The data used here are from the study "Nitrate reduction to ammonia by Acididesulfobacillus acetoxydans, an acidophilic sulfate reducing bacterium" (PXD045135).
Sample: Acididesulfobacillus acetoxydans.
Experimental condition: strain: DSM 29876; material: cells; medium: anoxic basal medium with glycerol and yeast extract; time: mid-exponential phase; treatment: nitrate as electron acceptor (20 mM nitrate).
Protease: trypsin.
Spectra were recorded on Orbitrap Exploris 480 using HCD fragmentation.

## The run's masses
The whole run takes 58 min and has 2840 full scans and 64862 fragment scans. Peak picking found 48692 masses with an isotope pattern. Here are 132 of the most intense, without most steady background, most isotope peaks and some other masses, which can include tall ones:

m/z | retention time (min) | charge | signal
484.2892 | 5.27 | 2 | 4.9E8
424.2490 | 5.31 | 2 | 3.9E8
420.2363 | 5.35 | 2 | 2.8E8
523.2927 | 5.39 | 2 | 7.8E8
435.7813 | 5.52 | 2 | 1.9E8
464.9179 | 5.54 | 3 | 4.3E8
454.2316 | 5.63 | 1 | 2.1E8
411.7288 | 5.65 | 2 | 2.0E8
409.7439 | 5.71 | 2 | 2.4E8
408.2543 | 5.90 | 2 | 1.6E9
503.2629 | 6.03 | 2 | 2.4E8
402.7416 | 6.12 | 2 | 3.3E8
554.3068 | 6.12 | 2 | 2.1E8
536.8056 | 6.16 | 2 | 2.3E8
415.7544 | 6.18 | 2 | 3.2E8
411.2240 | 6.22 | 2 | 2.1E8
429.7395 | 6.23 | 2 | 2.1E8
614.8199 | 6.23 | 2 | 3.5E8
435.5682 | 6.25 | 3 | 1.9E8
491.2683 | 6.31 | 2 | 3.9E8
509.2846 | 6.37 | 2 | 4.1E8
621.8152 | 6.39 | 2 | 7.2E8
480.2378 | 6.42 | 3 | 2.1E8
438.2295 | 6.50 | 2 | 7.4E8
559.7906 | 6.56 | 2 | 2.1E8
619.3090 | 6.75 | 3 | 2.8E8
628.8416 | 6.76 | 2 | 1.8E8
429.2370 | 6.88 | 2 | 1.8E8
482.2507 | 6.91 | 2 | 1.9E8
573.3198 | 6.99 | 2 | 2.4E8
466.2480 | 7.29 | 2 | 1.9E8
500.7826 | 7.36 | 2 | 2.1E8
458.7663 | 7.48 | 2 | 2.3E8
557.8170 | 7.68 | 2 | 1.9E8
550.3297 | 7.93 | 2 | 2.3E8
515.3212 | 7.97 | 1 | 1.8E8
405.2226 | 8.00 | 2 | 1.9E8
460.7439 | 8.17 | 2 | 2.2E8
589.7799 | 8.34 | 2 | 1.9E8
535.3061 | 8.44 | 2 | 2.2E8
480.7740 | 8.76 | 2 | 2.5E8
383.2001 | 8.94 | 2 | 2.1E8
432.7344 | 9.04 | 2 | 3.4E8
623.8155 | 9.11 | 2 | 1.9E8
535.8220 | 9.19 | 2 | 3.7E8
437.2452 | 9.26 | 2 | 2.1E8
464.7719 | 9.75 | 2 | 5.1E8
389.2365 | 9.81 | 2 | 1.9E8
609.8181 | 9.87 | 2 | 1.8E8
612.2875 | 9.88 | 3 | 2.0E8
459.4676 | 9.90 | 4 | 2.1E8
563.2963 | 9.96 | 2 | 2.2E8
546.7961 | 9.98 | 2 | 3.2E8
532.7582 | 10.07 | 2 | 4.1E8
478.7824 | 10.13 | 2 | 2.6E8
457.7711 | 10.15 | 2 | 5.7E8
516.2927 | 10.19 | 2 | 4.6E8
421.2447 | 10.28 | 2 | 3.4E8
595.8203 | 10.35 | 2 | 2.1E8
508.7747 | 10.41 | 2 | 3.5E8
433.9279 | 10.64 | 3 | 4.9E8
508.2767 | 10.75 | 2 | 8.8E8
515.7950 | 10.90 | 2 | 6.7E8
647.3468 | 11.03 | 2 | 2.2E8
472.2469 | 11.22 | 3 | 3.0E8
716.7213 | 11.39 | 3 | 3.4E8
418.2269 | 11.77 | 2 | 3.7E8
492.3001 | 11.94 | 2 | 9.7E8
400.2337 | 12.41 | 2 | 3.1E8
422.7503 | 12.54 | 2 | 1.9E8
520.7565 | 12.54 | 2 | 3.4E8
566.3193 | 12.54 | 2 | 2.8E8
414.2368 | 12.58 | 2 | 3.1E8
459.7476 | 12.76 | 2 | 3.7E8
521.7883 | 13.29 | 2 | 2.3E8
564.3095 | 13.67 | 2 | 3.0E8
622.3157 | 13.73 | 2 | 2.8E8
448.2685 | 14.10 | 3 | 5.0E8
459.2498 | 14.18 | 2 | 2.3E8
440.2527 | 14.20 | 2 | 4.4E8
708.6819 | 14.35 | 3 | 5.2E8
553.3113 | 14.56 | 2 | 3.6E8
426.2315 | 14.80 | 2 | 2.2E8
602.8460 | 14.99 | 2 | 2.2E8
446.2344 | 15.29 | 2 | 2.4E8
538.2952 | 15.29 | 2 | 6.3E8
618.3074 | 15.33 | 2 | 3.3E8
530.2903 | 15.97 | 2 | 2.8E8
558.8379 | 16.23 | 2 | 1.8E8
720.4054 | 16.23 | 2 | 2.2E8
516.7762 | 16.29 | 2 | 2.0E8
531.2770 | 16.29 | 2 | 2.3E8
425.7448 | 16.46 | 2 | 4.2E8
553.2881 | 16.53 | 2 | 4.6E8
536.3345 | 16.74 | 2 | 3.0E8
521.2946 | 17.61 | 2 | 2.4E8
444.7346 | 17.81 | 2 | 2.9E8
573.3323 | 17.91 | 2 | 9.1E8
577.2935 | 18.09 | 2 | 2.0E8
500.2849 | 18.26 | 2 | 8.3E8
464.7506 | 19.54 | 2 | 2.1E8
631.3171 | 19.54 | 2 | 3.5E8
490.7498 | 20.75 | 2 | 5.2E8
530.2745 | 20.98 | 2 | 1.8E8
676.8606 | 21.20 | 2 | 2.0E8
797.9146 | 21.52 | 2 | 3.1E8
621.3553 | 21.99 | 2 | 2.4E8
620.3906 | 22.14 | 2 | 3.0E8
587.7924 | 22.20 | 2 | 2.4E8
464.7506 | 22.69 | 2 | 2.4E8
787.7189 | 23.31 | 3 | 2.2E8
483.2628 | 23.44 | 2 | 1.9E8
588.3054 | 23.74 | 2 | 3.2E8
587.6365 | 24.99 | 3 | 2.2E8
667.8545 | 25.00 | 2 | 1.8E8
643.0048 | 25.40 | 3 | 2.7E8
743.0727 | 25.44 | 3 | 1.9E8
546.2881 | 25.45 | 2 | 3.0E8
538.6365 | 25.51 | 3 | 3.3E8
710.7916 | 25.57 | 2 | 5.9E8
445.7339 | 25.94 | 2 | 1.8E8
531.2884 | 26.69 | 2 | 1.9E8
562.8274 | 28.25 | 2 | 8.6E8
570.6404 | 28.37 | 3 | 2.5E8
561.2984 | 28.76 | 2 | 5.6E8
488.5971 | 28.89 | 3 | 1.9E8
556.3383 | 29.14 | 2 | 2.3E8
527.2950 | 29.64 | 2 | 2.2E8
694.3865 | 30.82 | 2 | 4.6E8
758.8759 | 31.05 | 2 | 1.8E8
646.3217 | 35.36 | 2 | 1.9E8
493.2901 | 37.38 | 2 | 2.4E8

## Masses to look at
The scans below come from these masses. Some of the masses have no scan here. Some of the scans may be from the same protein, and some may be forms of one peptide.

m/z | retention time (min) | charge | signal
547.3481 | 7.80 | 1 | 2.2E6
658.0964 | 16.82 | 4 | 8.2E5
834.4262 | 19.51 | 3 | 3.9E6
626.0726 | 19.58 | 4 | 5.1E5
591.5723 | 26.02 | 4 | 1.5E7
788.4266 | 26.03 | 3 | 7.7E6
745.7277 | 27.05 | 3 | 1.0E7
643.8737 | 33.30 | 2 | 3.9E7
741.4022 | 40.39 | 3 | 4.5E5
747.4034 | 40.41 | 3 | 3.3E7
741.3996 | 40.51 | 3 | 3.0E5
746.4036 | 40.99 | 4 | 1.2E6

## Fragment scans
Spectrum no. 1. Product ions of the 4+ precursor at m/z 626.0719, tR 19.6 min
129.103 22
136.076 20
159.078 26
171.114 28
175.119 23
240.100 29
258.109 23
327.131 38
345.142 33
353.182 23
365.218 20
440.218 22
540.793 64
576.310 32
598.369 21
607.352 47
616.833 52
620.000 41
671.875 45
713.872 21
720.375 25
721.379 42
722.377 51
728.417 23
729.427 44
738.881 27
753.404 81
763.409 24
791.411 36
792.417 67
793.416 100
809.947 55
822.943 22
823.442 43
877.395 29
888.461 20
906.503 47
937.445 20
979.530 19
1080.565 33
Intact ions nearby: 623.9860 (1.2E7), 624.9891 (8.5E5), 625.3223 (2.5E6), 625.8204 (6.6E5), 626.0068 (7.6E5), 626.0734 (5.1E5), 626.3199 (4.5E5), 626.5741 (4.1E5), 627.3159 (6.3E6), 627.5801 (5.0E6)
Candidate sequences: {"HKDIVAGGEDKYLVVDEQDGSVK": "60%", "anything else": "40%"}
Protein: Dimethyl sulfoxide reductase DmsA (DEACI_1722, A0A8S0WHC7), if the peptide is right
Peak annotations:
576.310,b5-NH3
877.395,y8
763.409,b14(2+)
129.103,y1-H2O
713.872,b13(2+)
136.076,imm(Y)

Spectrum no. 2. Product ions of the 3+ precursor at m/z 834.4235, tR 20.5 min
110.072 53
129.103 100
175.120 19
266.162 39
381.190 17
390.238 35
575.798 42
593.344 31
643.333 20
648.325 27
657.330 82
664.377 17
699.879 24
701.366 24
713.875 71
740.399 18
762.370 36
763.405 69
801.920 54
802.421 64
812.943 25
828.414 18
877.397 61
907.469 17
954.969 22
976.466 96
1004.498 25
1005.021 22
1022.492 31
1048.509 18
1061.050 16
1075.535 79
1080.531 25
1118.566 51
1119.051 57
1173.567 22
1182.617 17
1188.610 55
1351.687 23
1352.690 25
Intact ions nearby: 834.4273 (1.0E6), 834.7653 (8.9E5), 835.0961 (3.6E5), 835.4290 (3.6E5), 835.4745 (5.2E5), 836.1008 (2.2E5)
Candidate sequences: {"HKDIVAGGEDKYLVVDEQDGSVK": "99%"}
Protein: Dimethyl sulfoxide reductase DmsA (DEACI_1722, A0A8S0WHC7)
Peak annotations:
129.103,y1-H2O
976.466,y9
657.330,b12(2+)
1075.535,y10
713.875,b13(2+)
763.405,b14(2+)
877.397,y8
1188.610,y11
110.072,imm(H)
1118.566,y21(2+)
575.798,b11(2+)
266.162,b2
762.370,y7
390.238,y4
593.344,b5
1022.492,b10
648.325,b12-H2O(2+)
812.943,b15(2+)
1004.498,y19(2+)
1352.690,y12 iso1
1351.687,y12
954.969,y18(2+)
828.414,precursor-H2O(3+)
740.399,y13(2+)
1182.617,y22(2+)
664.377,b6
907.469,b9
381.190,b3
1061.050,y20(2+)

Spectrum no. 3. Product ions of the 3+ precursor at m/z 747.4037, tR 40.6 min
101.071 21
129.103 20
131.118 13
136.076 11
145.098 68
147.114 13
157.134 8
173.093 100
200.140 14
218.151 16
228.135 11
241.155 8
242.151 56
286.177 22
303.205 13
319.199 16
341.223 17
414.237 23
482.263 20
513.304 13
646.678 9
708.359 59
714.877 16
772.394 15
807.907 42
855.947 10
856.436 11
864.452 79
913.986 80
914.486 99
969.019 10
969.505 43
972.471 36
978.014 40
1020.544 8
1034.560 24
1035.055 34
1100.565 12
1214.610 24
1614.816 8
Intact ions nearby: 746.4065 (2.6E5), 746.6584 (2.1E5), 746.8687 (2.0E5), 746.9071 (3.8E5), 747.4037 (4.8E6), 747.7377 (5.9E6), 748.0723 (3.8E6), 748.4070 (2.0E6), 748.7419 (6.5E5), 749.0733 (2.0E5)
Candidate sequences: {"TALQVLADTLNKYTPEYTAK": "99%"}
Protein: Dimethyl sulfoxide reductase DmsA (DEACI_1722, A0A8S0WHC7)
Peak annotations:
173.093,b2
914.486,y16(2+) iso1
913.986,y16(2+)
864.452,y15(2+)
145.098,a2
708.359,y6
242.151,int(LQ)
969.505,y17-NH3(2+)
807.907,y14(2+)
978.014,y17(2+)
972.471,y8
1035.055,y18(2+) iso1
1214.610,y10
1034.560,y18(2+)
414.237,b4
286.177,b3
101.071,imm(Q)
129.103,y1-H2O
482.263,y4
341.223,int(LQV)
319.199,y3
218.151,y2
714.877,y12(2+)
772.394,y13(2+)
200.140,y2-H2O
147.114,y1
513.304,b5
1100.565,y9
136.076,imm(Y)
228.135,int(QV)
1614.816,y14

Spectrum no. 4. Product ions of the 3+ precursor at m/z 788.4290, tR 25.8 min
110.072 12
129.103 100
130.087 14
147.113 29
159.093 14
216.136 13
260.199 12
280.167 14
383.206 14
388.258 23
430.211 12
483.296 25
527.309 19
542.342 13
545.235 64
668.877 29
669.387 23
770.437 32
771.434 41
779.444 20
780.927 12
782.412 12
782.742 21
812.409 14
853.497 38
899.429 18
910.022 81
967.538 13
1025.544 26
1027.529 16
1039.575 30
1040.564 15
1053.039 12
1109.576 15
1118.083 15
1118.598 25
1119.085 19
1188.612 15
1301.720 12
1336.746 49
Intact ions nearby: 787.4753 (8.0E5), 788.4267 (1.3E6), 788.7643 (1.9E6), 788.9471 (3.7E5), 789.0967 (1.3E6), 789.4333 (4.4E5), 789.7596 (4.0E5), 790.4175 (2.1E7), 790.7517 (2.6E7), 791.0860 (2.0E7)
Candidate sequences: {"KWDDPGLSKPSLWGTHAVGALK": "99%"}
Protein: Dimethyl sulfoxide reductase DmsA (DEACI_1722, A0A8S0WHC7)
Peak annotations:
129.103,y1-H2O
910.022,y18(2+)
545.235,b4
1336.746,y13
853.497,y9
1039.575,y10
668.877,y13(2+)
147.113,y1
483.296,int(PGLSK)
388.258,y4
779.444,y8-NH3
899.429,b8
1027.529,b9
1109.576,y21-NH3(2+)
1118.083,y21(2+)
159.093,imm(W)
130.087,y1-NH3
216.136,int(SK)
967.538,y19(2+)
110.072,imm(H)
430.211,b3
260.199,y2

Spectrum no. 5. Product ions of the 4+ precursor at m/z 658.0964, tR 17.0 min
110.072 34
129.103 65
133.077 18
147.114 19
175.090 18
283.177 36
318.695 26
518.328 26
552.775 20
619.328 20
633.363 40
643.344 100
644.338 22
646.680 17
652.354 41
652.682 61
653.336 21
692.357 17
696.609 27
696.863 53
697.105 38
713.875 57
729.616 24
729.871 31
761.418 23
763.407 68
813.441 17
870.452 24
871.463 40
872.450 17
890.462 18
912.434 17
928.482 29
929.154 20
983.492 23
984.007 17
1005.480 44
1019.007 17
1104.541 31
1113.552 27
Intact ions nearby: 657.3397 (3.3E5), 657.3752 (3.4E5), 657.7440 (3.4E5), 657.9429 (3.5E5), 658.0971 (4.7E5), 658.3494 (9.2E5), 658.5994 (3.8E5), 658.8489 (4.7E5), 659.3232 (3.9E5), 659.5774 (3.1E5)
Relative to scan 2, the neutral mass is about 128.11 Da heavier. Shared peaks include scan 2's b13(2+) and b14(2+). Moved by the same mass, divided by the ion's charge: scan 2's y7 to 890.462 (y8 here), y18(2+) to 1019.007 (y19(2+) here).
Candidate sequences: {"HKDIVAGGEDKYLVVDEQDGSVKK": "90%"}
Protein: Dimethyl sulfoxide reductase DmsA (DEACI_1722, A0A8S0WHC7)
Peak annotations:
763.407,b14(2+)
129.103,y1-H2O
713.875,b13(2+)
1005.480,y9
633.363,y6
110.072,imm(H)
1104.541,y10
518.328,y5
870.452,b16(2+)
761.418,y7
983.492,y18(2+)
552.775,y10(2+)
147.114,y1
890.462,y8
872.450,y8-H2O
1019.007,y19(2+)

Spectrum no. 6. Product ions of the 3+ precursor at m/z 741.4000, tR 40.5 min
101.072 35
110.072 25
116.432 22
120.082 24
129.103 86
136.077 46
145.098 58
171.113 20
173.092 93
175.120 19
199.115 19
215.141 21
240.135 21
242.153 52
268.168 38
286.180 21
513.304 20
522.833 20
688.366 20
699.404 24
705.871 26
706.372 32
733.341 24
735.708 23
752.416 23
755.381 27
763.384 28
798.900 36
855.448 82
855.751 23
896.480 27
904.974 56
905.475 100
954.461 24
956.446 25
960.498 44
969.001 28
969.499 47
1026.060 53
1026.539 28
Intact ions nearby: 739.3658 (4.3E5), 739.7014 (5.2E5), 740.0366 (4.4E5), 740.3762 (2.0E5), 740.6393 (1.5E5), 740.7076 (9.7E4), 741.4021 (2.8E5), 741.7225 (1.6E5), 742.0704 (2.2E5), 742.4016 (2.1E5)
Candidate sequences: {"TALQVLADTLNKYTPEYT(-h2o)AK": "15%", "TALQVLADTLNKYT(-h2o)PEYTAK": "15%", "TALQVLADTLNKYTPE(-h2o)YTAK": "5%", "anything else": "65%"}
Same sequence; the site is what is uncertain.
Protein: Dimethyl sulfoxide reductase DmsA (DEACI_1722, A0A8S0WHC7), if the peptide is right
Peak annotations for the first candidate:
905.475,y16(2+) iso1
173.092,b2
129.103,y1-H2O
855.448,y15(2+)
145.098,a2
904.974,y16(2+)
242.153,int(LQ)
969.499,y17(2+) iso1
136.077,imm(Y)
960.498,y17-NH3(2+)
268.168,b3-H2O
798.900,y14(2+)
101.072,imm(Q)
706.372,y12(2+) iso1
763.384,y13(2+)
969.001,y17(2+)
896.480,b9-NH3
705.871,y12(2+)
954.461,y8
215.141,int(TL)
286.180,b3
513.304,b5

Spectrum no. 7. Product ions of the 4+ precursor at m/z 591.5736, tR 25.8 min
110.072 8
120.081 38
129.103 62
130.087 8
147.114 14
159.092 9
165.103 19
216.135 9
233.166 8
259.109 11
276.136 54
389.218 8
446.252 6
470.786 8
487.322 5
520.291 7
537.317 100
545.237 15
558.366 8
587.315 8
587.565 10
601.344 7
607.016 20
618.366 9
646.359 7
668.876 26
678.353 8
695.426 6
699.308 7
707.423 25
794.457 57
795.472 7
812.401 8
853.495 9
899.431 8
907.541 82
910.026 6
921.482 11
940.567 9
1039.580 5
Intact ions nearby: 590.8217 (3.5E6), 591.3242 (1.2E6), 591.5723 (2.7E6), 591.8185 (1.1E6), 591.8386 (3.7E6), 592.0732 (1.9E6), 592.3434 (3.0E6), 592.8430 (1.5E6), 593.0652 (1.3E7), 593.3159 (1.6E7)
The same neutral mass as scan 4, at another charge and at about the same time. Recurring here: that scan's b4, b8, y1, y9, y10, y13(2+) and y18(2+).
Candidate sequences: {"KWDDPGLSKPSLWGTHAVGALK": "99%"}
Protein: Dimethyl sulfoxide reductase DmsA (DEACI_1722, A0A8S0WHC7)
Peak annotations:
129.103,y1-H2O
668.876,y13(2+)
607.016,y18(3+)
545.237,b4
147.114,y1
587.565,precursor-NH3(4+) iso1
159.092,imm(W)
853.495,y9
130.087,y1-NH3
812.401,b7
587.315,precursor-NH3(4+)
558.366,y6
110.072,imm(H)
678.353,b19(3+)
899.431,b8
520.291,y10(2+)
699.308,b6
695.426,y7
910.026,y18(2+)
446.252,y13(3+)
487.322,y5
1039.580,y10
Probably mixed in: FQLSGIPPAPR (2+), giving b2 276.136, b3 389.218, y5 537.317, b6 646.359, y7 707.423, y8 794.457, y9 907.541

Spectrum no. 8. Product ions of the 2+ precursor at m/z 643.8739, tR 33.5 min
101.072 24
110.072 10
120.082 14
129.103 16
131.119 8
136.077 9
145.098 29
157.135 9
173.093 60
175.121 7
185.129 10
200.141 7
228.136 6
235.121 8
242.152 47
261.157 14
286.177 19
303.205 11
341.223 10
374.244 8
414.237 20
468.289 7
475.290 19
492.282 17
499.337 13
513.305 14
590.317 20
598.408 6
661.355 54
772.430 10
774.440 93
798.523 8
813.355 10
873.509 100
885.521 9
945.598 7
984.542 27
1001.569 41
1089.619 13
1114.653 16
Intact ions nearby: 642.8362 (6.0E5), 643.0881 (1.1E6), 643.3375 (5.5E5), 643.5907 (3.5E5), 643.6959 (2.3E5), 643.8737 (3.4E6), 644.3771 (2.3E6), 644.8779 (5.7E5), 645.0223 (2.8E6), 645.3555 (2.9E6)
Against scan 3, the neutral mass is about 953.46 Da lighter. The peaks in common include scan 3's b2, b3, b4 and b5. Shifted by that mass: that scan's y10 to 261.157 (y2 here), y14 to 661.355 (y6 here).
Candidate sequences: {"TALQVLADTLNK": "99%"}
Protein: Dimethyl sulfoxide reductase DmsA (DEACI_1722, A0A8S0WHC7)
Peak annotations:
873.509,y8
774.440,y7
173.093,b2
661.355,y6
242.152,int(LQ)
1001.569,y9
145.098,a2
984.542,y9-NH3
101.072,imm(Q)
414.237,b4
590.317,y5
286.177,b3
475.290,y4
492.282,y9-H2O(2+)
129.103,y1-H2O
1114.653,y10
261.157,y2
513.305,b5
185.129,int(AL)
157.135,int(AL-CO)
374.244,y3
200.141,int(QV-CO)
228.136,int(QV)

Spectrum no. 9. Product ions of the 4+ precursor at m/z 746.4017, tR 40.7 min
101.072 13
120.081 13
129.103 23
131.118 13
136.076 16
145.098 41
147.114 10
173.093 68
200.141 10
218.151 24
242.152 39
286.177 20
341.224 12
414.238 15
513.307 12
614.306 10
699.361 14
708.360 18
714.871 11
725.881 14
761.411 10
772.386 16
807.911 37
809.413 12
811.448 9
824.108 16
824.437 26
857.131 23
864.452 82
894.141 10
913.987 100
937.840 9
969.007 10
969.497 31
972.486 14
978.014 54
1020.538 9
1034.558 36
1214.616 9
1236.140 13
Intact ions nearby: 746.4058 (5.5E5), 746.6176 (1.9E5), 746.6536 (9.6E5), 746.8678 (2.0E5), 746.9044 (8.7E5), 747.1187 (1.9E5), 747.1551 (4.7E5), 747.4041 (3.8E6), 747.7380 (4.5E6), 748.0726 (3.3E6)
Relative to scan 3, this peptide measures about 742.39 Da heavier. Recurring here: scan 3's b2, b3, b4, b5, y1 and y2.
Candidate sequences: {"TALQVLADTLNKYTPEYTAKITDVDAK": "90%"}
Protein: Dimethyl sulfoxide reductase DmsA (DEACI_1722, A0A8S0WHC7)
Peak annotations:
173.093,b2
145.098,a2
824.437,y22(3+) iso1
218.151,y2
129.103,y1-H2O
857.131,y23(3+)
286.177,b3
136.076,imm(Y)
824.108,y22(3+)
414.238,b4
725.881,y13(2+)
101.072,imm(Q)
341.224,int(LQV)
513.307,b5
200.141,y2-H2O
761.411,y7
147.114,y1

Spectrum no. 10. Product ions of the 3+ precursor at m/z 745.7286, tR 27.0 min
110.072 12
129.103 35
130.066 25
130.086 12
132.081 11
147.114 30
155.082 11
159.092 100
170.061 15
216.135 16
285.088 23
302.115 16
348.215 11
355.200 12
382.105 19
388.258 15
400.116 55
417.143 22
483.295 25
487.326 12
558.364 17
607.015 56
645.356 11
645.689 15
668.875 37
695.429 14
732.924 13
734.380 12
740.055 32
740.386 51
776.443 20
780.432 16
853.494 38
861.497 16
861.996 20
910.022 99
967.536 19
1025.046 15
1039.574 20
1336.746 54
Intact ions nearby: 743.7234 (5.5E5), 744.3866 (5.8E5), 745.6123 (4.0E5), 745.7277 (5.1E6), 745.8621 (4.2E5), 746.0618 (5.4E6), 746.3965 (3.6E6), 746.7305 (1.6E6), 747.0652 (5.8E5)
Against scan 4, this peptide measures about 128.10 Da lighter. Recurring here: scan 4's y1, y4, y9, y10, y13, y13(2+), y18(2+) and y19(2+). Moved by the same mass: that scan's b3 to 302.115 (b2 here), b4 to 417.143 (b3 here).
Candidate sequences: {"WDDPGLSKPSLWGTHAVGALK": "99%"}
Protein: Dimethyl sulfoxide reductase DmsA (DEACI_1722, A0A8S0WHC7)
Peak annotations:
159.092,imm(W)
910.022,y18(2+)
607.015,y18(3+)
1336.746,y13
740.386,precursor-NH3(3+) iso1
853.494,y9
668.875,y13(2+)
129.103,y1-H2O
740.055,precursor-NH3(3+)
147.114,y1
483.295,int(PGLSK)
417.143,b3
861.996,y17(2+) iso1
1039.574,y10
776.443,y15(2+)
967.536,y19(2+)
558.364,y6
216.135,int(SK)
861.497,y17(2+)
302.115,b2
645.689,y19(3+) iso1
388.258,y4
1025.046,y20(2+)
695.429,y7
732.924,y14(2+)
355.200,int(PGLS)
110.072,imm(H)
487.326,y5
130.086,y1-NH3
348.215,y7(2+)
155.082,int(PG)
645.356,y19(3+)

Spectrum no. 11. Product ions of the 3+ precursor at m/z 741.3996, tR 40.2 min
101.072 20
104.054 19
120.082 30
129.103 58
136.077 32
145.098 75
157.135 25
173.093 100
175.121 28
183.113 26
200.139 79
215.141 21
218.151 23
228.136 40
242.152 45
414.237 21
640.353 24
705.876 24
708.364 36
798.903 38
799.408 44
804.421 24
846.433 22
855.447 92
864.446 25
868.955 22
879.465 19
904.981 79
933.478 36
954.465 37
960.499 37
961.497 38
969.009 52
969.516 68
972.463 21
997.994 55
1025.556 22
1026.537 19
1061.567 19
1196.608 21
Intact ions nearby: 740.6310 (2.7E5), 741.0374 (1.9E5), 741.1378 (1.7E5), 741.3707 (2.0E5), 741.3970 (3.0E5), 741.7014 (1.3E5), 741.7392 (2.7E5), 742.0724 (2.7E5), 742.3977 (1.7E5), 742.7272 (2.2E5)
Candidate sequences: unidentified

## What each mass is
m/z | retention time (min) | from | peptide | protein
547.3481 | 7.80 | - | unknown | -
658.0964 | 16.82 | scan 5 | HKDIVAGGEDKYLVVDEQDGSVKK | Dimethyl sulfoxide reductase DmsA (A0A8S0WHC7)
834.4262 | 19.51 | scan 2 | HKDIVAGGEDKYLVVDEQDGSVK | Dimethyl sulfoxide reductase DmsA (A0A8S0WHC7)
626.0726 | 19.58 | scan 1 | HKDIVAGGEDKYLVVDEQDGSVK (uncertain) | Dimethyl sulfoxide reductase DmsA (A0A8S0WHC7), if the peptide is right
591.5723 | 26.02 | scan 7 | KWDDPGLSKPSLWGTHAVGALK | Dimethyl sulfoxide reductase DmsA (A0A8S0WHC7)
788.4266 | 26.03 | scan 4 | KWDDPGLSKPSLWGTHAVGALK | Dimethyl sulfoxide reductase DmsA (A0A8S0WHC7)
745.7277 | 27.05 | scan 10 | WDDPGLSKPSLWGTHAVGALK | Dimethyl sulfoxide reductase DmsA (A0A8S0WHC7)
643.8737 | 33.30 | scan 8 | TALQVLADTLNK | Dimethyl sulfoxide reductase DmsA (A0A8S0WHC7)
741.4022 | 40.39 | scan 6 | TALQVLADTLNKYTPEYT(-h2o)AK (only a guess) | Dimethyl sulfoxide reductase DmsA (A0A8S0WHC7), if the peptide is right
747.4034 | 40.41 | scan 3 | TALQVLADTLNKYTPEYTAK | Dimethyl sulfoxide reductase DmsA (A0A8S0WHC7)
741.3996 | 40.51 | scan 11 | unknown | -
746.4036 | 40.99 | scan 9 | TALQVLADTLNKYTPEYTAKITDVDAK | Dimethyl sulfoxide reductase DmsA (A0A8S0WHC7)

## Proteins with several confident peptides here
- Scans 2, 3, 4, 5, 7, 8, 9 and 10: 7 peptides of Dimethyl sulfoxide reductase DmsA (DEACI_1722, A0A8S0WHC7). These scans cover residues 330-374 and 377-403 of its 826 residues. Scans 1 and 6 may belong here too.